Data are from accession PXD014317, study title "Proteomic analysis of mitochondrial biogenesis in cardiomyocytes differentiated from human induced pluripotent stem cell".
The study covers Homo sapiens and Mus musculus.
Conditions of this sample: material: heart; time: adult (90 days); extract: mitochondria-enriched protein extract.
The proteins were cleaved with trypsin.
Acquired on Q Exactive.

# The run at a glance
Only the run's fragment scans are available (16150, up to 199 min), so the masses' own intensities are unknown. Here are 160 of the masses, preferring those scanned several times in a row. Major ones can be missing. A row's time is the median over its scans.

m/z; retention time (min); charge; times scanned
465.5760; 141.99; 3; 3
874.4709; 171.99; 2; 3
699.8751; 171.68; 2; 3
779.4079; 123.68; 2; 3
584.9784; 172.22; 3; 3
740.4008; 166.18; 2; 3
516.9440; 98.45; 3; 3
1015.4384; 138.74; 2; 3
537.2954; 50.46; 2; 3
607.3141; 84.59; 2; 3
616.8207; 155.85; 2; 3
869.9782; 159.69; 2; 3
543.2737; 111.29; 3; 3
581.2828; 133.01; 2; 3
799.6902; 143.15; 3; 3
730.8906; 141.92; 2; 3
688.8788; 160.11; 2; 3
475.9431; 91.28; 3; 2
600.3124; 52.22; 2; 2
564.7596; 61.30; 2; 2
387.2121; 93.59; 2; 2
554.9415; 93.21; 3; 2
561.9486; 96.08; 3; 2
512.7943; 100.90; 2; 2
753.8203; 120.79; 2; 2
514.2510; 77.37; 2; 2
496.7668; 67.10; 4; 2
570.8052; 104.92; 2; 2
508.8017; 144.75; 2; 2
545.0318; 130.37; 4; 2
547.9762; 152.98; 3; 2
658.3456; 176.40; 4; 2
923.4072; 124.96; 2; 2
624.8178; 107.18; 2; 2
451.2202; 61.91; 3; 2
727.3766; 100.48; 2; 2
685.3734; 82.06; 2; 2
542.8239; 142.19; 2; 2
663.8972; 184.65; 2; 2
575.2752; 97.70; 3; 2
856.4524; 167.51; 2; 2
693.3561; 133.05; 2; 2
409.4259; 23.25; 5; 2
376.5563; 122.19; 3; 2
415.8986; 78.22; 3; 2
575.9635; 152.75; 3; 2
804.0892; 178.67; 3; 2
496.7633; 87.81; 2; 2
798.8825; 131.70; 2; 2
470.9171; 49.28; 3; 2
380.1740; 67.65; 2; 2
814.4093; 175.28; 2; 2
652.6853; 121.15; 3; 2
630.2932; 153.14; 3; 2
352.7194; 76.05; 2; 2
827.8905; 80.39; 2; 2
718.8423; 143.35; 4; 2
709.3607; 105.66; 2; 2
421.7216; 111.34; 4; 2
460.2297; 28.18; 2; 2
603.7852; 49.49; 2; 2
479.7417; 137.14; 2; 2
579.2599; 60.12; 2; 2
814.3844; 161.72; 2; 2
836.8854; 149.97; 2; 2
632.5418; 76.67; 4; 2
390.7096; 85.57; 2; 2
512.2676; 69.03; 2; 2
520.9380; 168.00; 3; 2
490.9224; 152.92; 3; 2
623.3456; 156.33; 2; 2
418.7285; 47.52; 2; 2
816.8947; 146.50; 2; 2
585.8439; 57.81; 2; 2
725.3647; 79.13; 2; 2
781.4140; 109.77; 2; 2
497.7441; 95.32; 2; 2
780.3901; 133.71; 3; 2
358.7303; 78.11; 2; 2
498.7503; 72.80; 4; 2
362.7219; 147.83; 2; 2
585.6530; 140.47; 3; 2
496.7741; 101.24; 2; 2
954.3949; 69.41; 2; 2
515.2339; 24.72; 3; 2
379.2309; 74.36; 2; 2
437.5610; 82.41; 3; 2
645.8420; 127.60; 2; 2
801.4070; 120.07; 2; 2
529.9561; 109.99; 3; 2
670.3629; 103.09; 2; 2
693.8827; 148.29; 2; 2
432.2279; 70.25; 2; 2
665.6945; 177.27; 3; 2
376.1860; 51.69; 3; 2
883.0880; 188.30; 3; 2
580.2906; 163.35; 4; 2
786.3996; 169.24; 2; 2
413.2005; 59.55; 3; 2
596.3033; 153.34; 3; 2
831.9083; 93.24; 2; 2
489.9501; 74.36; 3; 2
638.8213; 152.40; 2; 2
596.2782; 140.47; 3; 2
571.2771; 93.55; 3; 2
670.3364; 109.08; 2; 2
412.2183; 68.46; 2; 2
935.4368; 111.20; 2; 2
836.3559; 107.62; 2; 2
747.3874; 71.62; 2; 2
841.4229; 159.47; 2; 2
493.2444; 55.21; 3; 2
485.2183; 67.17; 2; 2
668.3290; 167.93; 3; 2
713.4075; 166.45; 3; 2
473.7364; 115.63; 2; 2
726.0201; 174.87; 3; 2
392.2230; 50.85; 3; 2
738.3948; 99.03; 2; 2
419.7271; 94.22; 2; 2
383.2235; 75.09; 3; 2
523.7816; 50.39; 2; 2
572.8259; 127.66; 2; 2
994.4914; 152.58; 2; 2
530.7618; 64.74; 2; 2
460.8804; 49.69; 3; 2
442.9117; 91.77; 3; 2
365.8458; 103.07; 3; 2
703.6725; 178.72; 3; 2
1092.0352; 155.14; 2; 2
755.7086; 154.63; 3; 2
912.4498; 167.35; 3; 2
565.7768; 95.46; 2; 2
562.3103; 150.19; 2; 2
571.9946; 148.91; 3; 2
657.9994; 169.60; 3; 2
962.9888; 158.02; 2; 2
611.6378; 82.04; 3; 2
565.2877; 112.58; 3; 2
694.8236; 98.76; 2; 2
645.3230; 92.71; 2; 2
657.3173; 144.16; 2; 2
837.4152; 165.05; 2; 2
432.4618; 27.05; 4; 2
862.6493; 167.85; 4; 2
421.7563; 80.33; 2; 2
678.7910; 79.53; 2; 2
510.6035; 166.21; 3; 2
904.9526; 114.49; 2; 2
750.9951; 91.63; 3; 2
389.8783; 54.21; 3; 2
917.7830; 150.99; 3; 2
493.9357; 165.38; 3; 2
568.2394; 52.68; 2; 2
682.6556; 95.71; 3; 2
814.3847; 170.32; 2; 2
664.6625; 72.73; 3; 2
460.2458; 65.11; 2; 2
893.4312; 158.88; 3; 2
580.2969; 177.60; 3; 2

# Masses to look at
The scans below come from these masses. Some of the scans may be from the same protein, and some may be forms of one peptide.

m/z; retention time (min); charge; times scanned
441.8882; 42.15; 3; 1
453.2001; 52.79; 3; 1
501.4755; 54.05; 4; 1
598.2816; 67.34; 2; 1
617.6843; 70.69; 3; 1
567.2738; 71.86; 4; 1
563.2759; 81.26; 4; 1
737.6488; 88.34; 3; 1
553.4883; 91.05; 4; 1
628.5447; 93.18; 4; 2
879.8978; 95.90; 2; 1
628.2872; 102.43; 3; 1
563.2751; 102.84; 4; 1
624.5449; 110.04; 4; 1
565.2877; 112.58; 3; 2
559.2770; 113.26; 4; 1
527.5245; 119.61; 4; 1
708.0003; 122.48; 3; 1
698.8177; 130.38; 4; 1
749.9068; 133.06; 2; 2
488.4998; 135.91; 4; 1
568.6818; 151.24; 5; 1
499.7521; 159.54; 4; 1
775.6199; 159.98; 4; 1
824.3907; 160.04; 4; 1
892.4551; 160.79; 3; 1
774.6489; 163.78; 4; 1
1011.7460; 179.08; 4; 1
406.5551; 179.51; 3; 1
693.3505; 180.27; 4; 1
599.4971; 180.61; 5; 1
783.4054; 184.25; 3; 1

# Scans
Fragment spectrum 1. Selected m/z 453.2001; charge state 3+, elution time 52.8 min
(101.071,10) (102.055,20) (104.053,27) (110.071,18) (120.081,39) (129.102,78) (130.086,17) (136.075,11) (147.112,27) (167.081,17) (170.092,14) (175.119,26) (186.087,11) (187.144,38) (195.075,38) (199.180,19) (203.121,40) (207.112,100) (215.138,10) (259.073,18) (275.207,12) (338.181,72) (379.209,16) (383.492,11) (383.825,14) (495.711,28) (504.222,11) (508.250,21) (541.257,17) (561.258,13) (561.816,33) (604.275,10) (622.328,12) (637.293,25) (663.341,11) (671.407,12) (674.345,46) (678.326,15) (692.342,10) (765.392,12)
Fragment matches: 175.12 is y1 +R, 379.21 is y3 +FG, 508.25 is y4 +E, 637.29 is y5 +E, 765.39 is y6 +K, 541.26 is y9^2 +ANM, 259.07 is b2-H2O, 102.06 is a1, 104.05 is immonium M, 120.08 is immonium F
Ranking:
- EM(+15.99)ANMKEEFGR, 98%

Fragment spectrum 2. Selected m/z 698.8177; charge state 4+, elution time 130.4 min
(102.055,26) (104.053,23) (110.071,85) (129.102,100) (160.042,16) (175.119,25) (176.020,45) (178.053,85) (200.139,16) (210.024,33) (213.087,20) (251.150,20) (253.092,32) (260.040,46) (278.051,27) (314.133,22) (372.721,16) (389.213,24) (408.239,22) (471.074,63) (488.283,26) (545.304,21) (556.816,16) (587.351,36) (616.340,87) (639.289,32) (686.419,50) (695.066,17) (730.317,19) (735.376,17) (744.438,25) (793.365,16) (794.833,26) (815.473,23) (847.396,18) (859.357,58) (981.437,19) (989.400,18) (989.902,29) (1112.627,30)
Fragment matches: 175.12 is y1 +R, 545.30 is y4 +ELQ, 616.34 is y5 +A, 744.44 is y6 +K, 372.72 is y6^2, 815.47 is y7 +A, 408.24 is y7^2, 847.40 is y20^3, 253.09 is b2 +HD, 730.32 is b11^2, 794.83 is b12^2 +E, 859.36 is b13^2 +E, 989.40 is b15^2 +ME, 102.06 is immonium E, 104.05 is immonium M, 110.07 is immonium H, 989.90 is b15^2 iso1
Ranking:
- HDC(+57.02)DLLREQYEEEMEAKAELQR, 90%

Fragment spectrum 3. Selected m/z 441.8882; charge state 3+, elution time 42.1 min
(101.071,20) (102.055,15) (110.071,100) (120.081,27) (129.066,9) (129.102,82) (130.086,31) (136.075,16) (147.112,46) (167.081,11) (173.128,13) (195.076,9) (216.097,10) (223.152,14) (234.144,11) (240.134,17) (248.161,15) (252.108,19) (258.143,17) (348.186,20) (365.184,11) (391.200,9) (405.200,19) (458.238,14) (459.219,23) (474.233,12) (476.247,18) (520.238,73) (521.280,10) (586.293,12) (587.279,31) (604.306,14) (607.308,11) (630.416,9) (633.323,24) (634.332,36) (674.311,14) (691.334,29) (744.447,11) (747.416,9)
Fragment matches: 147.11 is y1 +K, 234.14 is y2 +S, 348.19 is y3 +N, 476.25 is y4 +Q, 604.31 is y5 +Q, 691.33 is y6 +S, 258.14 is b2 +KE, 520.24 is b4 +FD, 633.32 is b5 +I, 129.10 is y1-H2O, 130.09 is y1-NH3, 458.24 is y4-H2O, 459.22 is y4-NH3, 586.29 is y5-H2O, 587.28 is y5-NH3, 674.31 is y6-NH3, 240.13 is b2-H2O, 252.11 is b4-NH3^2, 216.10 is int(SQ), 101.07 is immonium Q, 102.06 is immonium E, 120.08 is immonium F
Ranking:
- KEFDISQQNSK, 99%

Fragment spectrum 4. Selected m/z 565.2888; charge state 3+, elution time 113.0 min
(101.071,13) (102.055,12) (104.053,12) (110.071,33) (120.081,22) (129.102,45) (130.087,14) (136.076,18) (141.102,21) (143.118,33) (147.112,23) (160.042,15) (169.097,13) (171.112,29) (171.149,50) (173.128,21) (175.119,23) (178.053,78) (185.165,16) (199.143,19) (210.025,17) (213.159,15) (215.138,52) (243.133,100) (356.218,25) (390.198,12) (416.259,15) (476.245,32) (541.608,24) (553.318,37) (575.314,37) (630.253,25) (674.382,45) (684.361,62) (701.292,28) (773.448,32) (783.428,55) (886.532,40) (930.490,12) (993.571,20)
Fragment matches: 175.12 is y1 +R, 416.26 is y3 +QL, 553.32 is y4 +H, 684.36 is y5 +M, 783.43 is y6 +V, 993.57 is y8 +PL, 541.61 is y14^3, 169.10 is b2 +AP, 701.29 is b7, 141.10 is a2, 630.25 is int(PGVM(+15.99)DN), 101.07 is immonium Q, 104.05 is immonium M, 110.07 is immonium H
Ranking:
- APGVM(+15.99)DNPLVMHQLR, 90%
- SPGVMDNPLVMHQLR, 10%

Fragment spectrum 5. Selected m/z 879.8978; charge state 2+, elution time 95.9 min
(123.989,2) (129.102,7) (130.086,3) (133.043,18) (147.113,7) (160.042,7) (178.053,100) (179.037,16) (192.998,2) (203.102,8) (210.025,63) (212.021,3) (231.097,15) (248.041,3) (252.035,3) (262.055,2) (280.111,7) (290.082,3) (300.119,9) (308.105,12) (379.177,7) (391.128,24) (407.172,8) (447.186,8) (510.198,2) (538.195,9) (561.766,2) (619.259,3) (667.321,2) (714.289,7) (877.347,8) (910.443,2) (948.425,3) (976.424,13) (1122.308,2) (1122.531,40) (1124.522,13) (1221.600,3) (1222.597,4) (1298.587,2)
Fragment matches: 147.11 is y1 +K, 667.32 is y5, 910.44 is y7 +DK, 1122.53 is y9 +PD, 561.77 is y9^2, 1221.60 is y10 +V, 231.10 is b2 +TE, 391.13 is b3 +C(+57.02), 538.20 is b4 +F, 129.10 is y1-H2O, 130.09 is y1-NH3, 619.26 is b5-H2O, 203.10 is a2, 510.20 is a4, 407.17 is int(C(+57.02)FV), 714.29 is int(PDDKEE), 133.04 is immonium C(cam), 1222.60 is y10 iso1
Ranking:
- TEC(+57.02)FVPDDKEEYVK, 99%

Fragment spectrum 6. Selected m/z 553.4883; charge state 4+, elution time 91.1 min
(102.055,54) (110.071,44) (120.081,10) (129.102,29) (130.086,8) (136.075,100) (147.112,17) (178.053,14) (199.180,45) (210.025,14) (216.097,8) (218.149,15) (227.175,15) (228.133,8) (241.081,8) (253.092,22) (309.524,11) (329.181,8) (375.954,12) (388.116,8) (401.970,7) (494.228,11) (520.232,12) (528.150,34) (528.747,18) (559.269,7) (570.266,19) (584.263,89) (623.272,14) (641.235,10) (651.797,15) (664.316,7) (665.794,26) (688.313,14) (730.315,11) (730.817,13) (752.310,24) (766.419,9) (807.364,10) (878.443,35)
Fragment matches: 147.11 is y1 +K, 218.15 is y2 +A, 494.23 is y4 +M(+15.99)E, 623.27 is y5 +E, 752.31 is y6 +E, 253.09 is b2 +HD, 528.15 is b4 +C(+57.02)D, 641.24 is b5 +L, 520.23 is b8^2 +LRE, 584.26 is b9^2 +Q, 665.79 is b10^2 +Y, 730.32 is b11^2 +E, 129.10 is y1-H2O, 130.09 is y1-NH3, 329.18 is y3-H2O, 559.27 is y5-CH4SO, 688.31 is y6-CH4SO, 199.18 is int(LL-CO), 227.18 is int(LL), 102.06 is immonium E, 110.07 is immonium H, 136.08 is immonium Y, 730.82 is b11^2 iso1
Ranking:
- HDC(+57.02)DLLREQYEEEM(+15.99)EAK, 99%

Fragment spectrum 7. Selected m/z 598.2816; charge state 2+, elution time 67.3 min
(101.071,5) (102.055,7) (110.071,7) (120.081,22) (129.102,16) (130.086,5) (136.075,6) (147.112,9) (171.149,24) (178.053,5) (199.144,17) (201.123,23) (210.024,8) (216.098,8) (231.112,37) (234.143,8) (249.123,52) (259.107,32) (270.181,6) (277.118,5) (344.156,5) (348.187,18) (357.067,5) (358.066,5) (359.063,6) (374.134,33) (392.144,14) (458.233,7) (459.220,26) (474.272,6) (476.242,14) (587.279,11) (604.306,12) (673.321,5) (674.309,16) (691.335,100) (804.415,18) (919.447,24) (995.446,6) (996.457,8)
Against scan 3, the neutral mass is about 128.09 Da lighter. The peaks in common include scan 3's y1, y2, y3, y4, y5 and y6. Shifted by that mass: scan 3's b4 to 392.14 (b3 here).
Fragment matches: 147.11 is y1 +K, 234.14 is y2 +S, 348.19 is y3 +N, 476.24 is y4 +Q, 604.31 is y5 +Q, 691.34 is y6 +S, 804.42 is y7 +I, 919.45 is y8 +D, 277.12 is b2 +EF, 392.14 is b3 +D, 129.10 is y1-H2O, 130.09 is y1-NH3, 458.23 is y4-H2O, 459.22 is y4-NH3, 587.28 is y5-NH3, 673.32 is y6-H2O, 674.31 is y6-NH3, 259.11 is b2-H2O, 374.13 is b3-H2O, 102.06 is a1, 249.12 is a2, 201.12 is int(IS), 216.10 is int(SQ), 344.16 is int(SQQ), 101.07 is immonium Q, 120.08 is immonium F
Ranking:
- EFDISQQNSK, 99%

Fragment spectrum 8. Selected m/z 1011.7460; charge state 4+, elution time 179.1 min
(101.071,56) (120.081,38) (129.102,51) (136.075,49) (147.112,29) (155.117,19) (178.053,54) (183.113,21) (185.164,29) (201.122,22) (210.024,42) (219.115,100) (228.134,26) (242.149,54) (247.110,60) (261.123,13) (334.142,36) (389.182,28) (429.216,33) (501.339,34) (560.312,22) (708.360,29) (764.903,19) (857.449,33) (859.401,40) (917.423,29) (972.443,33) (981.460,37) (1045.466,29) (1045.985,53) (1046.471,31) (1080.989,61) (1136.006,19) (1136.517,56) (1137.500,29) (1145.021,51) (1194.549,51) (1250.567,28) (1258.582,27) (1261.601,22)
Fragment matches: 147.11 is y1 +K, 501.34 is y4 +QLI, 1261.60 is y10, 859.40 is y14^2, 1045.47 is y17^2 +EQD, 1080.99 is y18^2 +A, 1145.02 is y19^2 +Q, 1194.55 is y20^2 +V, 1258.58 is y21^2 +Q, 247.11 is b2 +M(+15.99)V, 334.14 is b3 +S, 560.31 is b5 +LL, 708.36 is b12^2, 764.90 is b13^2 +L, 129.10 is y1-H2O, 972.44 is y16-NH3^2, 1136.01 is y19-H2O^2, 1136.52 is y19-NH3^2, 183.11 is b2-CH4SO, 429.22 is b4-H2O, 219.12 is a2, 201.12 is int(SL), 228.13 is int(QV), 242.15 is int(LQ), 101.07 is immonium Q
Ranking:
- M(+15.99)VSLLQEKNDLQLQVQAEQDNLNDAEERC(+57.02)DQLIK, 90%

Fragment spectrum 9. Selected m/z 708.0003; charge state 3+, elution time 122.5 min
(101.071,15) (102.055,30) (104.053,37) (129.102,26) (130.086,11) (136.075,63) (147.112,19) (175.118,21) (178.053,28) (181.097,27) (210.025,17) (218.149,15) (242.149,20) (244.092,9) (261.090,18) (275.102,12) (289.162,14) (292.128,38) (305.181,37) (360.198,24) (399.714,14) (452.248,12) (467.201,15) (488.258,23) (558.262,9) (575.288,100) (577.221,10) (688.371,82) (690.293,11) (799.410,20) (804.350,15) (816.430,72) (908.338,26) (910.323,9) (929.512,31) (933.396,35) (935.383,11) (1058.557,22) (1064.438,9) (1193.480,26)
Fragment matches: 175.12 is y1 +R, 289.16 is y2 +N, 360.20 is y3 +A, 488.26 is y4 +Q, 575.29 is y5 +S, 688.37 is y6 +L, 816.43 is y7 +Q, 929.51 is y8 +I, 1058.56 is y9 +E, 577.22 is b5, 804.35 is b7 +LN, 933.40 is b8 +E, 467.20 is b8^2, 1064.44 is b9 +M, 1193.48 is b10 +E, 558.26 is y5-NH3, 799.41 is y7-NH3, 399.71 is y7-H2O^2, 242.15 is int(IQ), 244.09 is int(NE), 261.09 is int(EM), 101.07 is immonium Q, 102.06 is immonium E, 104.05 is immonium M
Ranking:
- KM(+15.99)EGDLNEMEIQLSQANR, 99%

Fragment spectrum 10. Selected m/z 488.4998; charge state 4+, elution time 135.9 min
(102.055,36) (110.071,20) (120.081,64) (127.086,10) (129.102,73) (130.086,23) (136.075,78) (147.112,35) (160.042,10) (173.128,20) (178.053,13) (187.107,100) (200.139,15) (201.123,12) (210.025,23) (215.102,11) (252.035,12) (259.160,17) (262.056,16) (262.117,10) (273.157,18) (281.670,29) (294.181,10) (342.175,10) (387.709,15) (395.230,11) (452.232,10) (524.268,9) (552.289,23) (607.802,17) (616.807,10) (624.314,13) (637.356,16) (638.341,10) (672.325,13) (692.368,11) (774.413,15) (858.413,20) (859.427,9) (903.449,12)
Fragment matches: 147.11 is y1 +K, 294.18 is y2 +F, 395.23 is y3 +T, 524.27 is y4 +E, 637.36 is y5 +L, 774.41 is y6 +H, 387.71 is y6^2, 903.45 is y7 +E, 452.23 is y7^2, 552.29 is y9^2 +SL, 616.81 is y10^2 +E, 129.10 is y1-H2O, 130.09 is y1-NH3, 607.80 is y10-H2O^2, 672.33 is y11-H2O^2, 173.13 is int(SL-CO), 201.12 is int(SL), 102.06 is immonium E, 110.07 is immonium H, 120.08 is immonium F, 136.08 is immonium Y
Ranking:
- LKNAYEESLEHLETFK, 99%

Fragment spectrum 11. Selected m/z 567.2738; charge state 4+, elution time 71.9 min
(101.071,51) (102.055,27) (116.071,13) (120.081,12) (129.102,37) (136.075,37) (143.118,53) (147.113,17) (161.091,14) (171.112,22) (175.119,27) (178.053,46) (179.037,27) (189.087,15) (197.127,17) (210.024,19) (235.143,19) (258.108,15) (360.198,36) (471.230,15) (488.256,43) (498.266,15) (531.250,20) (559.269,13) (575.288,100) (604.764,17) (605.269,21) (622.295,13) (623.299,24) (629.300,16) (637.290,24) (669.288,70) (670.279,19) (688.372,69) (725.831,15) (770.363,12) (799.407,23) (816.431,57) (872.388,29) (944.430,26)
Against scan 9, this peptide measures about 144.09 Da heavier. The peaks in common include scan 9's y1, y3, y4, y5, y6 and y7.
Fragment matches: 175.12 is y1 +R, 360.20 is y3 +AN, 488.26 is y4 +Q, 575.29 is y5 +S, 688.37 is y6 +L, 816.43 is y7 +Q, 129.10 is b2^2 +KK, 531.25 is b9^2, 604.76 is b10^2 +M(+15.99), 669.29 is b11^2 +E, 725.83 is b12^2 +I, 471.23 is y4-NH3, 799.41 is y7-NH3, 101.07 is immonium Q, 102.06 is immonium E, 605.27 is b10^2 iso1
Ranking:
- KKM(+15.99)EGDLNEM(+15.99)EIQLSQANR, 99%

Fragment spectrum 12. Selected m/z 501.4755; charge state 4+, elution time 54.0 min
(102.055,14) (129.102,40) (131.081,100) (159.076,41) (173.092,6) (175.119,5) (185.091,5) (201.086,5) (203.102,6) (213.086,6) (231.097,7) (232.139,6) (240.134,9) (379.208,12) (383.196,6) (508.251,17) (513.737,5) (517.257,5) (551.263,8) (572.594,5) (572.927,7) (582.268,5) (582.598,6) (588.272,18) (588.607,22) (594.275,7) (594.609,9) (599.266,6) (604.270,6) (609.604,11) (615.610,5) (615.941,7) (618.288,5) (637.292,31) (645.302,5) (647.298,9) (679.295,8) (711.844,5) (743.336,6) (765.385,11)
Compared with scan 1, the neutral mass is about 645.29 Da heavier. Recurring here: that scan's y1, y3, y4, y5 and y6.
Fragment matches: 175.12 is y1 +R, 232.14 is y2 +G, 379.21 is y3 +F, 508.25 is y4 +E, 637.29 is y5 +E, 765.39 is y6 +K, 383.20 is y6^2, 513.74 is y8^2 +NM(+15.99), 679.30 is y11^2 +EMA, 743.34 is y12^2 +K, 572.59 is y14^3 +TE, 615.61 is y15^3 +E, 159.08 is b2 +SA, 647.30 is y11-CH4SO^2, 131.08 is a2, 173.09 is int(AE-CO), 201.09 is int(AE), 203.10 is int(ET-CO), 213.09 is int(ET-H2O), 231.10 is int(ET), 102.06 is immonium E, 572.93 is y14^3 iso1, 615.94 is y15^3 iso1
Ranking:
- SAETEKEMANM(+15.99)KEEFGR, 85%
- SAETEKEM(+15.99)ANMKEEFGR, 10%

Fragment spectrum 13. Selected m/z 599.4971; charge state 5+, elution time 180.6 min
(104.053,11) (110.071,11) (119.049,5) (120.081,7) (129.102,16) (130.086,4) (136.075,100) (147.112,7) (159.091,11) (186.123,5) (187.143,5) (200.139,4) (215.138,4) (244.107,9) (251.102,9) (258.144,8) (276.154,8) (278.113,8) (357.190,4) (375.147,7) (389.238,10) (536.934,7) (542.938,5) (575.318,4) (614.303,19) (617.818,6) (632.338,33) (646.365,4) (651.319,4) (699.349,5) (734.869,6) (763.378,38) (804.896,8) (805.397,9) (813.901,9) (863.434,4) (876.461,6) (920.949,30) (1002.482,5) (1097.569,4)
Fragment matches: 147.11 is y1 +K, 276.15 is y2 +E, 389.24 is y3 +L, 575.32 is y4 +W, 632.34 is y5 +G, 763.38 is y6 +M, 876.46 is y7 +I, 186.12 is b2 +GK, 651.32 is b6, 1097.57 is b10, 617.82 is b11^2 +H, 699.35 is b12^2 +Y, 734.87 is b13^2 +A, 813.90 is b15^2 +GT, 542.94 is b15^3, 863.43 is b16^2 +V, 920.95 is b17^2 +D, 614.30 is b17^3, 1002.48 is b18^2 +Y, 129.10 is y1-H2O, 130.09 is y1-NH3, 258.14 is y2-H2O, 804.90 is b15-H2O^2, 244.11 is int(GW), 278.11 is int(YN), 357.19 is int(GWL), 375.15 is int(MGW), 104.05 is immonium M, 110.07 is immonium H, 120.08 is immonium F, 136.08 is immonium Y, 159.09 is immonium W, 805.40 is b15-H2O^2 iso1
Ranking:
- GKQEAHFSLVHYAGTVDYNIMGWLEK, 99%

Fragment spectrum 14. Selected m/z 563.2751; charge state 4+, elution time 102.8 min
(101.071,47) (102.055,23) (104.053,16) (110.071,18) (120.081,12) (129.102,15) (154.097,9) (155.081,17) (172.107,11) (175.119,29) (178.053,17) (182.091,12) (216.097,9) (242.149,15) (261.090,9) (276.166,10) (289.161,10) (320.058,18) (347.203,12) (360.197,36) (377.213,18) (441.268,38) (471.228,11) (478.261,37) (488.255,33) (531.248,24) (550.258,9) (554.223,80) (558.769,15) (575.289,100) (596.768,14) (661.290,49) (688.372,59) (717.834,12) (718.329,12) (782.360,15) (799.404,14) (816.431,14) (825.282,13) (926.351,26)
Compared with scan 11, the neutral mass is about 15.99 Da lighter. The peaks in common include scan 11's b2^2, b9^2, y1, y3, y4, y5, y6 and y7. Moved by the same mass, divided by the ion's charge: scan 11's b10^2 to 596.77, b11^2 to 661.29, b12^2 to 717.83.
Fragment matches: 175.12 is y1 +R, 289.16 is y2 +N, 360.20 is y3 +A, 488.26 is y4 +Q, 575.29 is y5 +S, 688.37 is y6 +L, 816.43 is y7 +Q, 129.10 is b2^2 +KK, 531.25 is b9^2, 596.77 is b10^2 +M, 661.29 is b11^2 +E, 717.83 is b12^2 +I, 471.23 is y4-NH3, 799.40 is y7-NH3, 558.77 is parent-H2O^4, 216.10 is int(SQ), 242.15 is int(IQ), 261.09 is int(EM), 101.07 is immonium Q, 102.06 is immonium E, 104.05 is immonium M, 718.33 is b12^2 iso1
Ranking:
- KKM(+15.99)EGDLNEMEIQLSQANR, 90%
- KKMEGDLNEM(+15.99)EIQLSQANR, 5%

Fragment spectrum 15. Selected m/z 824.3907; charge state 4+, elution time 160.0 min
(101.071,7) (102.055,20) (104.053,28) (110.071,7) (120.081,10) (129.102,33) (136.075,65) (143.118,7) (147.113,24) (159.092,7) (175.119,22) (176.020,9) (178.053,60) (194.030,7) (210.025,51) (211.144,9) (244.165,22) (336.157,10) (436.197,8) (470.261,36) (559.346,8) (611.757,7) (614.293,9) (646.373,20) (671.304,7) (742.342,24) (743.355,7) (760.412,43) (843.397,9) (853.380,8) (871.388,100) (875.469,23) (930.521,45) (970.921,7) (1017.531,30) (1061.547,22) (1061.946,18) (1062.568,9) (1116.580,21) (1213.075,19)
Fragment matches: 147.11 is y1 +K, 559.35 is y5, 646.37 is y6 +S, 760.41 is y7 +N, 930.52 is y9 +GL, 1061.55 is y10 +M, 671.30 is b5, 336.16 is b5^2, 742.34 is b6 +A, 871.39 is b7 +E, 436.20 is b7^2, 129.10 is y1-H2O, 853.38 is b7-H2O, 970.92 is b18-NH3^2, 101.07 is a1, 102.06 is immonium E, 104.05 is immonium M, 136.08 is immonium Y
Ranking:
- QREEQAEPDGTEDADKSAYLMGLNSADLLK, 90%

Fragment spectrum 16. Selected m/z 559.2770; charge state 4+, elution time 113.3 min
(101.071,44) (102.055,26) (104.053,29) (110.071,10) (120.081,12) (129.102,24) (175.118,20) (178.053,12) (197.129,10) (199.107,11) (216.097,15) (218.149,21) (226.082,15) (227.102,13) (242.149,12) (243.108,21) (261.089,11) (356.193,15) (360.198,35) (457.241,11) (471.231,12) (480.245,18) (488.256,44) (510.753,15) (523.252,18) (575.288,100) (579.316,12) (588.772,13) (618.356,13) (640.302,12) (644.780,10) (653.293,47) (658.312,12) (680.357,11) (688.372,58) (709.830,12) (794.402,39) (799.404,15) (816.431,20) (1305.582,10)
Compared with scan 14, this peptide measures about 15.99 Da lighter. Shared peaks include that scan's b2^2, y1, y3, y4, y5, y6 and y7. Shifted by that mass, divided by the ion's charge: that scan's b9^2 to 523.25, b10^2 to 588.77, b11^2 to 653.29, b12^2 to 709.83.
Fragment matches: 175.12 is y1 +R, 360.20 is y3 +AN, 488.26 is y4 +Q, 575.29 is y5 +S, 688.37 is y6 +L, 816.43 is y7 +Q, 129.10 is b2^2 +KK, 523.25 is b9^2, 588.77 is b10^2 +M, 1305.58 is b11 +E, 653.29 is b11^2, 709.83 is b12^2 +I, 471.23 is y4-NH3, 799.40 is y7-NH3, 644.78 is b11-NH3^2, 216.10 is int(SQ), 242.15 is int(IQ), 261.09 is int(ME), 457.24 is int(QLSQ), 101.07 is immonium Q, 102.06 is immonium E, 104.05 is immonium M
Ranking:
- KKMEGDLNEMEIQLSQANR, 99%

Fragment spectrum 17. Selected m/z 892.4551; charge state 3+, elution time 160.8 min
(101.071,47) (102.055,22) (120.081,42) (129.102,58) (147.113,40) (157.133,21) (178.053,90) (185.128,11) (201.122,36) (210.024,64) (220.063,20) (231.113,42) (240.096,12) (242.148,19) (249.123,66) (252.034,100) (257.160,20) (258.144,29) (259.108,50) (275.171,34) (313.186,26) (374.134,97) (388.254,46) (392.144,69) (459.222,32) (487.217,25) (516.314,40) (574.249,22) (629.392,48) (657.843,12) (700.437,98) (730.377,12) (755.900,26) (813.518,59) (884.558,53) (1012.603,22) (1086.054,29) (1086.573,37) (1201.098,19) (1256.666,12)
Fragment matches: 147.11 is y1 +K, 275.17 is y2 +Q, 388.25 is y3 +L, 516.31 is y4 +Q, 629.39 is y5 +L, 700.44 is y6 +A, 813.52 is y7 +L, 884.56 is y8 +A, 1012.60 is y9 +Q, 1256.67 is y11 +DE, 1086.05 is y19^2, 392.14 is b3 +EFD, 1201.10 is b21^2, 129.10 is y1-H2O, 257.16 is y2-H2O, 258.14 is y2-NH3, 259.11 is b2-H2O, 374.13 is b3-H2O, 487.22 is b4-H2O, 574.25 is b5-H2O, 102.06 is a1, 249.12 is a2, 157.13 is int(AL-CO), 185.13 is int(AL), 201.12 is int(IS), 242.15 is int(LQ), 313.19 is int(QAL), 101.07 is immonium Q, 120.08 is immonium F
Ranking:
- EFDISQQNSKIEDEQALALQLQK, 99%

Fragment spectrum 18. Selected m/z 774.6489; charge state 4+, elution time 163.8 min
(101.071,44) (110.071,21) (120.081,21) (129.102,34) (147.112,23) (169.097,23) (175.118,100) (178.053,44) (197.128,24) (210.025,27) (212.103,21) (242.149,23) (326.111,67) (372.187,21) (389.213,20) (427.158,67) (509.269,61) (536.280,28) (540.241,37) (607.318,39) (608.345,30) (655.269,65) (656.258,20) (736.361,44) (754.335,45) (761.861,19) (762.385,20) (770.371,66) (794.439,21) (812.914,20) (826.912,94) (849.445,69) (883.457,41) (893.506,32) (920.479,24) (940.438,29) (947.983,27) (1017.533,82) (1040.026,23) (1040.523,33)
Fragment matches: 147.11 is y1 +K, 389.21 is y4 +GNA, 536.28 is y5 +F, 607.32 is y6 +A, 736.36 is y7 +E, 849.45 is y8 +L, 920.48 is y9 +A, 1017.53 is y10 +P, 509.27 is y10^2, 372.19 is b3 +KEN, 770.37 is b14^2, 826.91 is b15^2 +I, 883.46 is b16^2 +I, 1040.03 is b19^2 +QAN, 129.10 is y1-H2O, 761.86 is b14-NH3^2, 169.10 is int(PA), 212.10 is int(NP), 242.15 is int(QI), 101.07 is immonium Q, 120.08 is immonium F, 1040.52 is b19^2 iso1
Ranking:
- KENPNANKGTLEDQIIQANPALEAFGNAK, 90%

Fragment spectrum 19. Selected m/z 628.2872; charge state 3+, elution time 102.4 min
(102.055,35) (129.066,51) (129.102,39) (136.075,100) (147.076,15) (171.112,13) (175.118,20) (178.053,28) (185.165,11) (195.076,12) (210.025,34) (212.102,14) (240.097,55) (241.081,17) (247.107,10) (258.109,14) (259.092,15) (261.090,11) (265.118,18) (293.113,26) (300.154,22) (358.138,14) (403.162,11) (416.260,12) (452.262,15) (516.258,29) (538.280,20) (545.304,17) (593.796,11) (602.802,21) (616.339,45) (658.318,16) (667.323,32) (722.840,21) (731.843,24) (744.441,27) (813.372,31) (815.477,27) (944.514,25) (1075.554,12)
Compared with scan 2, the neutral mass is about 909.40 Da lighter. Shared peaks include scan 2's y1, y4, y5, y6 and y7.
Fragment matches: 175.12 is y1 +R, 416.26 is y3 +LQ, 545.30 is y4 +E, 616.34 is y5 +A, 744.44 is y6 +K, 815.48 is y7 +A, 944.51 is y8 +E, 1075.55 is y9 +M, 538.28 is y9^2, 602.80 is y10^2 +E, 667.32 is y11^2 +E, 731.84 is y12^2 +E, 813.37 is y13^2 +Y, 258.11 is b2 +EQ, 593.80 is y10-H2O^2, 658.32 is y11-H2O^2, 722.84 is y12-H2O^2, 240.10 is b2-H2O, 241.08 is b2-NH3, 403.16 is b3-H2O, 102.06 is a1, 259.09 is int(EE), 261.09 is int(EM), 265.12 is int(YE-CO), 293.11 is int(YE), 136.08 is immonium Y
Ranking:
- EQYEEEMEAKAELQR, 99%

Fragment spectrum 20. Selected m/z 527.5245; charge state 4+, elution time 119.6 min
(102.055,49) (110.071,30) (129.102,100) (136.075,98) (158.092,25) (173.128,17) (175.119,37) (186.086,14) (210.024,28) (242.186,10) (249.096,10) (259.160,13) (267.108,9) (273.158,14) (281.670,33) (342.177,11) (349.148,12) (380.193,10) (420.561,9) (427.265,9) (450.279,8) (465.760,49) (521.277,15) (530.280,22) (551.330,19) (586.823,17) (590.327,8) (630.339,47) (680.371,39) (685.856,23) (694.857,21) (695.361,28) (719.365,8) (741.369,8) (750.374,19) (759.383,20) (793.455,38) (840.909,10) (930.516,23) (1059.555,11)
Against scan 10, the neutral mass is about 156.10 Da heavier. Moved by the same mass: that scan's y2 to 450.28 (y3 here), y3 to 551.33 (y4 here), y4 to 680.37 (y5 here), y5 to 793.46 (y6 here), y6 to 930.52 (y7 here).
Fragment matches: 175.12 is y1 +R, 450.28 is y3 +FK, 551.33 is y4 +T, 680.37 is y5 +E, 793.46 is y6 +L, 930.52 is y7 +H, 465.76 is y7^2, 1059.56 is y8 +E, 530.28 is y8^2, 586.82 is y9^2 +L, 630.34 is y10^2 +S, 420.56 is y10^3, 694.86 is y11^2 +E, 759.38 is y12^2 +E, 840.91 is y13^2 +Y, 242.19 is b2 +LK, 427.27 is b4 +NA, 590.33 is b5 +Y, 719.37 is b6 +E, 158.09 is y1-NH3, 521.28 is y8-H2O^2, 685.86 is y11-H2O^2, 750.37 is y12-H2O^2, 186.09 is int(NA), 249.10 is int(EH-H2O), 267.11 is int(EH), 349.15 is int(NAY), 380.19 is int(LEH), 102.06 is immonium E, 110.07 is immonium H, 136.08 is immonium Y, 695.36 is y11^2 iso1
Ranking:
- LKNAYEESLEHLETFKR, 99%

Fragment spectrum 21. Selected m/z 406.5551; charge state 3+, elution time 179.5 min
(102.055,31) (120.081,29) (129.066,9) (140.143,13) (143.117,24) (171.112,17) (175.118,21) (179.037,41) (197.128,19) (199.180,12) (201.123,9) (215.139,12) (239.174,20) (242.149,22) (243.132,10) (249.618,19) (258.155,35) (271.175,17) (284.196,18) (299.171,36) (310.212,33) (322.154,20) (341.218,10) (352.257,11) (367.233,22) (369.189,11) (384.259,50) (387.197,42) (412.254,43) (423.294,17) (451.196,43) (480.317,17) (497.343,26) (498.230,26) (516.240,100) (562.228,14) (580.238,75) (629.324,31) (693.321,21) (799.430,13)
Fragment matches: 175.12 is y1 +R, 322.15 is y2 +M(+15.99), 451.20 is y3 +E, 580.24 is y4 +E, 693.32 is y5 +L, 129.07 is b2 +AG, 242.15 is b3 +L, 412.25 is b5 +LG, 258.16 is y2-CH4SO, 387.20 is y3-CH4SO, 516.24 is y4-CH4SO, 562.23 is y4-H2O, 629.32 is y5-CH4SO, 799.43 is y7-CH4SO, 384.26 is a5, 284.20 is int(GLL), 341.22 is int(GLLG), 102.06 is immonium E
Ranking:
- AGLLGLLEEM(+15.99)R, 99%

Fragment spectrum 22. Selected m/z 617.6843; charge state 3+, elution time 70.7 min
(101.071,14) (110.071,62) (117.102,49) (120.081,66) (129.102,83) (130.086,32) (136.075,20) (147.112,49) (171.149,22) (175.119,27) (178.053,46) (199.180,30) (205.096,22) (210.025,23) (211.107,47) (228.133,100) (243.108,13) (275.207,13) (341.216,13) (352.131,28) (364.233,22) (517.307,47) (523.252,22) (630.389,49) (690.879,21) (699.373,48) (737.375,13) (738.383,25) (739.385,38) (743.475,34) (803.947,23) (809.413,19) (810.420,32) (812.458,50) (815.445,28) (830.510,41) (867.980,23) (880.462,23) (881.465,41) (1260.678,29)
Fragment matches: 147.11 is y1 +K, 275.21 is y2 +K, 517.31 is y4 +NQ, 630.39 is y5 +I, 743.48 is y6 +L, 830.51 is y7 +S, 1260.68 is y11, 699.37 is y12^2 +H, 812.46 is y14^2 +LL, 228.13 is b2 +VQ, 341.22 is b3 +L, 129.10 is y1-H2O, 130.09 is y1-NH3, 803.95 is y14-NH3^2, 867.98 is y15-NH3^2, 211.11 is b2-NH3, 243.11 is int(QN), 364.23 is int(LLH), 101.07 is immonium Q, 110.07 is immonium H
Ranking:
- VQLLHSQNTSLINQKK, 99%

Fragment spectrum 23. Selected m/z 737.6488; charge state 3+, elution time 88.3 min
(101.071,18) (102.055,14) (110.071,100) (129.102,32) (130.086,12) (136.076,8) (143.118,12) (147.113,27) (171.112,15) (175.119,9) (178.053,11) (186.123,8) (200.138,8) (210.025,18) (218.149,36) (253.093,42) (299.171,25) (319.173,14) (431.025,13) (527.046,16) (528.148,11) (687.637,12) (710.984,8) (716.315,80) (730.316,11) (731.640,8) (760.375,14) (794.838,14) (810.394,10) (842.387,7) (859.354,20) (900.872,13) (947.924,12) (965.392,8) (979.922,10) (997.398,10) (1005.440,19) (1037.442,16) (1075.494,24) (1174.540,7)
Same neutral mass as scan 6, at another charge, but 3 min earlier. Recurring here: that scan's b2, b4, b11^2, y1 and y2.
Fragment matches: 147.11 is y1 +K, 218.15 is y2 +A, 979.92 is y15^2, 1037.44 is y16^2 +D, 253.09 is b2 +HD, 528.15 is b4 +C(+57.02)D, 730.32 is b11^2, 794.84 is b12^2 +E, 859.35 is b13^2 +E, 997.40 is b15^2 +M(+15.99)E, 129.10 is y1-H2O, 130.09 is y1-NH3, 200.14 is y2-H2O, 947.92 is y15-CH4SO^2, 1005.44 is y16-CH4SO^2, 716.32 is parent-CH4SO^3, 731.64 is parent-H2O^3, 101.07 is immonium Q, 102.06 is immonium E, 110.07 is immonium H, 136.08 is immonium Y
Ranking:
- HDC(+57.02)DLLREQYEEEM(+15.99)EAK, 99%

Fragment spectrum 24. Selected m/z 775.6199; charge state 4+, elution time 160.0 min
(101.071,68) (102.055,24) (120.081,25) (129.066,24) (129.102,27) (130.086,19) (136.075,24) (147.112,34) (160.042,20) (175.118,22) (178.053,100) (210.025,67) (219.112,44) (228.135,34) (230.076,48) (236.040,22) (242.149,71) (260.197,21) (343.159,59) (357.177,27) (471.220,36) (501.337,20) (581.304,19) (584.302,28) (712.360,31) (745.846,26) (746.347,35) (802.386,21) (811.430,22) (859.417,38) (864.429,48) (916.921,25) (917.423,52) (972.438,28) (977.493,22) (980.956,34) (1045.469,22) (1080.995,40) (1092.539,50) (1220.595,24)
Against scan 8, the neutral mass is about 944.50 Da lighter. The peaks in common include that scan's y1, y4, y14^2, y17^2 and y18^2.
Fragment matches: 147.11 is y1 +K, 260.20 is y2 +I, 501.34 is y4 +QL, 745.85 is y12^2, 802.39 is y13^2 +L, 859.42 is y14^2 +N, 916.92 is y15^2 +D, 980.96 is y16^2 +Q, 1045.47 is y17^2 +E, 1081.00 is y18^2 +A, 230.08 is b2 +ND, 343.16 is b3 +L, 471.22 is b4 +Q, 584.30 is b5 +L, 712.36 is b6 +Q, 811.43 is b7 +V, 129.10 is y1-H2O, 130.09 is y1-NH3, 972.44 is y16-NH3^2, 357.18 is int(DLQ), 101.07 is immonium Q, 102.06 is immonium E, 746.35 is y12^2 iso1, 917.42 is y15^2 iso1
Ranking:
- NDLQLQVQAEQDNLNDAEERC(+57.02)DQLIK, 99%

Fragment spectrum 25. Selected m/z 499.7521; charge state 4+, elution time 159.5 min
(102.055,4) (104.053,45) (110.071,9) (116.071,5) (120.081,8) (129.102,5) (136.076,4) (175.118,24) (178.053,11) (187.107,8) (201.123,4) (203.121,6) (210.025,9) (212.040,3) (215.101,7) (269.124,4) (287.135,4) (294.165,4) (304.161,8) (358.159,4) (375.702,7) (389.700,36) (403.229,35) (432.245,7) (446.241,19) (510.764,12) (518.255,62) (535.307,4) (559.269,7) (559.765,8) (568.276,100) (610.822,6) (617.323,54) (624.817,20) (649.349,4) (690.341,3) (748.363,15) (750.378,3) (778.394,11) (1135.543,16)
Fragment matches: 175.12 is y1 +R, 304.16 is y2 +E, 403.23 is y3 +V, 518.26 is y4 +D, 617.32 is y5 +V, 748.36 is y6 +M, 294.17 is b2 +HR, 535.31 is b4 +LQ, 649.35 is b5 +N, 778.39 is b6 +E, 389.70 is b6^2, 446.24 is b7^2 +I, 510.76 is b8^2 +E, 1135.54 is b9 +D, 568.28 is b9^2, 624.82 is b10^2 +L, 690.34 is b11^2 +M, 287.14 is y2-NH3, 559.27 is b9-H2O^2, 559.77 is b9-NH3^2, 187.11 is int(VD-CO), 215.10 is int(VD), 358.16 is int(IED), 102.06 is immonium E, 104.05 is immonium M, 110.07 is immonium H
Ranking:
- HRLQNEIEDLMVDVER, 99%

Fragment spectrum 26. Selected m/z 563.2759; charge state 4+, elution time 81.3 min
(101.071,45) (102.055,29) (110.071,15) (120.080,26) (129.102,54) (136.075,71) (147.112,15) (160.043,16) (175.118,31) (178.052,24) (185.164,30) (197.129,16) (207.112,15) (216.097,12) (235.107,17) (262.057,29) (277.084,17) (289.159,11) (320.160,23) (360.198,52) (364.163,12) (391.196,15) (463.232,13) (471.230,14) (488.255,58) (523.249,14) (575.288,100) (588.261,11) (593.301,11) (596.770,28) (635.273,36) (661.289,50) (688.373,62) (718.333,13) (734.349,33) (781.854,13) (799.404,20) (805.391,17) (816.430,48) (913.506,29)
Same precursor as scan 14, but 22 min earlier. A modification may sit on another residue here, which would move the fragments between the two sites. Shared peaks include that scan's b11^2, y1, y2, y3, y4, y5, y6 and y7.
Fragment matches: 175.12 is y1 +R, 289.16 is y2 +N, 360.20 is y3 +A, 488.26 is y4 +Q, 575.29 is y5 +S, 688.37 is y6 +L, 816.43 is y7 +Q, 129.10 is b2^2 +KK, 523.25 is b9^2, 596.77 is b10^2 +M(+15.99), 661.29 is b11^2 +E, 781.85 is b13^2 +IQ, 471.23 is y4-NH3, 799.40 is y7-NH3, 588.26 is b10-NH3^2, 216.10 is int(SQ), 277.08 is int(EM(+15.99)), 101.07 is immonium Q, 102.06 is immonium E
Ranking:
- KKMEGDLNEM(+15.99)EIQLSQANR, 90%
- KKM(+15.99)EGDLNEMEIQLSQANR, 10%

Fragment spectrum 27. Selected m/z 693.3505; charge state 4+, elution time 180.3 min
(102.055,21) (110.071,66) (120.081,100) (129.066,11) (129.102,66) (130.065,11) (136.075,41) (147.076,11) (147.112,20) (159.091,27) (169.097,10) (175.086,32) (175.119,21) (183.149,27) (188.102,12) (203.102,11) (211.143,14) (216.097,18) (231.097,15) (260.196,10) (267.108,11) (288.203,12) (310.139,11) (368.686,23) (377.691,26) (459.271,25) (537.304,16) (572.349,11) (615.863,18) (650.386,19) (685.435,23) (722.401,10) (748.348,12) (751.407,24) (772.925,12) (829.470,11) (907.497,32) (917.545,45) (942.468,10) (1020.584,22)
Fragment matches: 147.11 is y1 +K, 260.20 is y2 +L, 537.30 is y4 +YN, 650.39 is y5 +L, 917.55 is y8 +PAV, 459.27 is y8^2, 722.40 is y12^2, 772.93 is y13^2 +T, 829.47 is y14^2 +L, 748.35 is b6, 129.10 is y1-H2O, 169.10 is int(PA), 267.11 is int(HE), 102.06 is immonium E, 110.07 is immonium H, 120.08 is immonium F, 136.08 is immonium Y
Ranking:
- FDKIEDM(+15.99)AM(+15.99)LTFLHEPAVLYNLK, 90%

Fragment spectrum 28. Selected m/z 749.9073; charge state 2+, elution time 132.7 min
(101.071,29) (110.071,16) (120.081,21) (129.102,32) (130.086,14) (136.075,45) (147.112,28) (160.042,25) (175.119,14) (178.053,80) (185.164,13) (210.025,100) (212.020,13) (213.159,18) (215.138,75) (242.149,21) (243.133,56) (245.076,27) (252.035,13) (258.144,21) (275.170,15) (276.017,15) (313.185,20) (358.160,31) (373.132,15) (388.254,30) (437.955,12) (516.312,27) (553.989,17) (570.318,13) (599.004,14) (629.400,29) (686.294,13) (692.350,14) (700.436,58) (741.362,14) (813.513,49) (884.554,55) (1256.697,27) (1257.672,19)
Fragment matches: 147.11 is y1 +K, 275.17 is y2 +Q, 388.25 is y3 +L, 516.31 is y4 +Q, 629.40 is y5 +I, 700.44 is y6 +A, 813.51 is y7 +L, 884.55 is y8 +A, 243.13 is b2 +IE, 358.16 is b3 +D, 686.29 is b6 +EQA, 129.10 is y1-H2O, 130.09 is y1-NH3, 258.14 is y2-NH3, 215.14 is a2, 242.15 is int(IQ), 245.08 is int(ED), 313.19 is int(QAL), 373.13 is int(DEQ), 101.07 is immonium Q
Ranking:
- IEDEQALAIQLQK, 50%
- IEDEQALALQLQK, 50%

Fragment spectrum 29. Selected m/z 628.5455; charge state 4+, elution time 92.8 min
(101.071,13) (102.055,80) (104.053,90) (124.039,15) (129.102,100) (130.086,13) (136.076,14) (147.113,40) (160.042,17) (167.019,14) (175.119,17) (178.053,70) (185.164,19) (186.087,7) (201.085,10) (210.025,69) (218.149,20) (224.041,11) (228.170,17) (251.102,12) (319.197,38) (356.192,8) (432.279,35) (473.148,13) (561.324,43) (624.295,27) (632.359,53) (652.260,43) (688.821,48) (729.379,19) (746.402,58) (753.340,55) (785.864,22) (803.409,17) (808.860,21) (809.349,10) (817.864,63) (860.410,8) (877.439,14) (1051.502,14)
Fragment matches: 147.11 is y1 +K, 218.15 is y2 +A, 319.20 is y3 +T, 432.28 is y4 +L, 561.32 is y5 +E, 632.36 is y6 +A, 746.40 is y7 +N, 877.44 is y8 +M, 228.17 is b2 +VK, 624.30 is b10^2, 688.82 is b11^2 +E, 753.34 is b12^2 +E, 817.86 is b13^2 +E, 129.10 is y1-H2O, 130.09 is y1-NH3, 729.38 is y7-NH3, 860.41 is y8-NH3, 808.86 is b13-H2O^2, 809.35 is b13-NH3^2, 186.09 is int(NA), 201.09 is int(AE), 102.06 is immonium E, 104.05 is immonium M
Ranking:
- VKEM(+15.99)TERLEDEEEMNAELTAK, 99%

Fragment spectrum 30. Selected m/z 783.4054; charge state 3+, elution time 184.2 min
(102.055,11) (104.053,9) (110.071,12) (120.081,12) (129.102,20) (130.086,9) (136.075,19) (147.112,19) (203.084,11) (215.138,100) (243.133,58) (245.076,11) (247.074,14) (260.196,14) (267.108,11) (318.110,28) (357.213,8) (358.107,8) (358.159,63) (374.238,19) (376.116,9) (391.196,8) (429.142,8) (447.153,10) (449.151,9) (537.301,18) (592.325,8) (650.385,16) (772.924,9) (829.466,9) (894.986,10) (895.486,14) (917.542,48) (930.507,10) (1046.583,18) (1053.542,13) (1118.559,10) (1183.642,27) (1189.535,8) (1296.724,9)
Relative to scan 27, the neutral mass is about 422.18 Da lighter. Shared peaks include that scan's y1, y2, y4, y5, y8, y13^2 and y14^2.
Fragment matches: 147.11 is y1 +K, 260.20 is y2 +L, 374.24 is y3 +N, 537.30 is y4 +Y, 650.39 is y5 +L, 917.54 is y8 +PAV, 1046.58 is y9 +E, 1183.64 is y10 +H, 592.33 is y10^2, 1296.72 is y11 +L, 772.92 is y13^2 +TF, 829.47 is y14^2 +L, 894.99 is y15^2 +M, 930.51 is y16^2 +A, 1053.54 is y18^2 +DM, 243.13 is b2 +IE, 358.16 is b3 +D, 129.10 is y1-H2O, 130.09 is y1-NH3, 357.21 is y3-NH3, 215.14 is a2, 203.08 is int(MA), 245.08 is int(ED), 247.07 is int(DM), 267.11 is int(HE), 318.11 is int(DMA), 358.11 is int(EDM-H2O), 376.12 is int(EDM), 391.20 is int(LYN), 447.15 is int(EDMA), 449.15 is int(DMAM), 102.06 is immonium E, 104.05 is immonium M, 110.07 is immonium H, 120.08 is immonium F, 136.08 is immonium Y, 895.49 is y15^2 iso1
Ranking:
- IEDMAMLTFLHEPAVLYNLK, 99%

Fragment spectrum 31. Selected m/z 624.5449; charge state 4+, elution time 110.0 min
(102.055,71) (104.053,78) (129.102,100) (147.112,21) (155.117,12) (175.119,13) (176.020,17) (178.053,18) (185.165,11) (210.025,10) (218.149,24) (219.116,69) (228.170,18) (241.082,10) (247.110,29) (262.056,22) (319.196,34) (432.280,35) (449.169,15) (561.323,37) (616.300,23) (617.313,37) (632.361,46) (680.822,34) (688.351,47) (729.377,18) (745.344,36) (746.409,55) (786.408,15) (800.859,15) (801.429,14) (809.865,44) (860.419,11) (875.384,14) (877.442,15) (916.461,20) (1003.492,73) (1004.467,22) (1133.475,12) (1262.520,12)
Relative to scan 29, the neutral mass is about 16.00 Da lighter. Shared peaks include scan 29's y1, y2, y3, y4, y5, y6, y7 and y8. Moved by the same mass, divided by the ion's charge: scan 29's b10^2 to 616.30, b11^2 to 680.82, b12^2 to 745.34, b13^2 to 809.87.
Fragment matches: 147.11 is y1 +K, 218.15 is y2 +A, 319.20 is y3 +T, 432.28 is y4 +L, 561.32 is y5 +E, 632.36 is y6 +A, 746.41 is y7 +N, 877.44 is y8 +M, 1004.47 is y17^2, 228.17 is b2 +VK, 616.30 is b10^2, 680.82 is b11^2 +E, 745.34 is b12^2 +E, 809.87 is b13^2 +E, 875.38 is b14^2 +M, 129.10 is y1-H2O, 729.38 is y7-NH3, 860.42 is y8-NH3, 800.86 is b13-H2O^2, 102.06 is immonium E, 104.05 is immonium M
Ranking:
- VKEMTERLEDEEEMNAELTAK, 99%

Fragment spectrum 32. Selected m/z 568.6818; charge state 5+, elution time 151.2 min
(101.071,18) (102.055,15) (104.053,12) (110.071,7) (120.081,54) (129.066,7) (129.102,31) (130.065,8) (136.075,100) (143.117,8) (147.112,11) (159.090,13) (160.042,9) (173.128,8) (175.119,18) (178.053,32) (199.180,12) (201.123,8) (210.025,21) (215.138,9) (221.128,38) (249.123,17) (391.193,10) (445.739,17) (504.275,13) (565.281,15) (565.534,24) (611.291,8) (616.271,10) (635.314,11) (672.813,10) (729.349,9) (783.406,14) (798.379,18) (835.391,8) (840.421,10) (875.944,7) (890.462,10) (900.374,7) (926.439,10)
Fragment matches: 175.12 is y1 +R, 391.19 is y3 +TD, 504.28 is y4 +L, 635.31 is y5 +M, 798.38 is y6 +Y, 926.44 is y7 +Q, 783.41 is b14^2, 840.42 is b15^2 +N, 875.94 is b16^2 +A, 565.28 is parent-NH3^5, 173.13 is int(SI-CO), 201.12 is int(SI), 215.14 is int(LT), 101.07 is immonium Q, 102.06 is immonium E, 104.05 is immonium M, 110.07 is immonium H, 120.08 is immonium F, 136.08 is immonium Y
Ranking:
- KRSEAPPHIFSISDNAYQYMLTDR, 90%

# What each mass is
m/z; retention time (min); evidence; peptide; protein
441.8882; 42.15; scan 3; KEFDISQQNSK; Myh6
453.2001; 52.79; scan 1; EM(+15.99)ANMKEEFGR; Myh6
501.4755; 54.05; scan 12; SAETEKEMANM(+15.99)KEEFGR (site uncertain); Myh6
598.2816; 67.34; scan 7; EFDISQQNSK; Myh6
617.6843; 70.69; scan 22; VQLLHSQNTSLINQKK; Myh6 (or a close relative)
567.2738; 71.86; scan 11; KKM(+15.99)EGDLNEM(+15.99)EIQLSQANR; Myh6
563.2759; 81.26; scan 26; KKMEGDLNEM(+15.99)EIQLSQANR (site uncertain); Myh6
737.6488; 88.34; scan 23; HDC(+57.02)DLLREQYEEEM(+15.99)EAK; Myh6
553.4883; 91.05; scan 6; HDC(+57.02)DLLREQYEEEM(+15.99)EAK; Myh6
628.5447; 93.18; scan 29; VKEM(+15.99)TERLEDEEEMNAELTAK; Myh6 (or a close relative)
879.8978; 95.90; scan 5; TEC(+57.02)FVPDDKEEYVK; Myh6
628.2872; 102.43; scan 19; EQYEEEMEAKAELQR; Myh6
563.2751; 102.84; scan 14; KKM(+15.99)EGDLNEMEIQLSQANR (site uncertain); Myh6
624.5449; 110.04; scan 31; VKEMTERLEDEEEMNAELTAK; Myh6 (or a close relative)
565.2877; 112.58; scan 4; APGVM(+15.99)DNPLVMHQLR; Myh6
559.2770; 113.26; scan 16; KKMEGDLNEMEIQLSQANR; Myh6
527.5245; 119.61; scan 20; LKNAYEESLEHLETFKR; Myh6 (or a close relative)
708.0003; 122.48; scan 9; KM(+15.99)EGDLNEMEIQLSQANR; Myh6
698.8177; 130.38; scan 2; HDC(+57.02)DLLREQYEEEMEAKAELQR; Myh6
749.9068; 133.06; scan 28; IEDEQALAIQLQK (I or L uncertain); Myh6 (or a close relative)
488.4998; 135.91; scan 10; LKNAYEESLEHLETFK; Myh6 (or a close relative)
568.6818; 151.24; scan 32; KRSEAPPHIFSISDNAYQYMLTDR; Myh6 (or a close relative)
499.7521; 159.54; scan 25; HRLQNEIEDLMVDVER; Myh6 (or a close relative)
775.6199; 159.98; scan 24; NDLQLQVQAEQDNLNDAEERC(+57.02)DQLIK; Myh6
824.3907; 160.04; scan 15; QREEQAEPDGTEDADKSAYLMGLNSADLLK; Myh6
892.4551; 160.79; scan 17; EFDISQQNSKIEDEQALALQLQK; Myh6
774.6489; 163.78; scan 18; KENPNANKGTLEDQIIQANPALEAFGNAK; Myh6
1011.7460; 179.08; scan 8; M(+15.99)VSLLQEKNDLQLQVQAEQDNLNDAEERC(+57.02)DQLIK; Myh6
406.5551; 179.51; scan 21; AGLLGLLEEM(+15.99)R; Myh6 (or a close relative)
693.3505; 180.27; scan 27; FDKIEDM(+15.99)AM(+15.99)LTFLHEPAVLYNLK; Myh6 (or a close relative)
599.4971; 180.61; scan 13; GKQEAHFSLVHYAGTVDYNIMGWLEK; Myh6
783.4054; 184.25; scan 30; IEDMAMLTFLHEPAVLYNLK; Myh6 (or a close relative)

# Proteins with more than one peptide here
- Scans 1, 2, 3, 4, 5, 6, 7, 8, 9, 10, 11, 12, 13, 14, 15, 16, 17, 18, 19, 20, 21, 22, 23, 24, 25, 26, 27, 28, 29, 30, 31 and 32: 27 peptides of Myosin-6 (Myh6, Q02566). These scans cover residues 35-48, 84-106, 146-169, 207-235, 369-398, 572-597, 682-696, 769-779, 844-860, 879-912, 921-941, 1085-1108, 1340-1361, 1421-1436, 1486-1502, 1618-1636 and 1715-1730 of its 1938 residues. 10 of the peptides could also come from a close relative.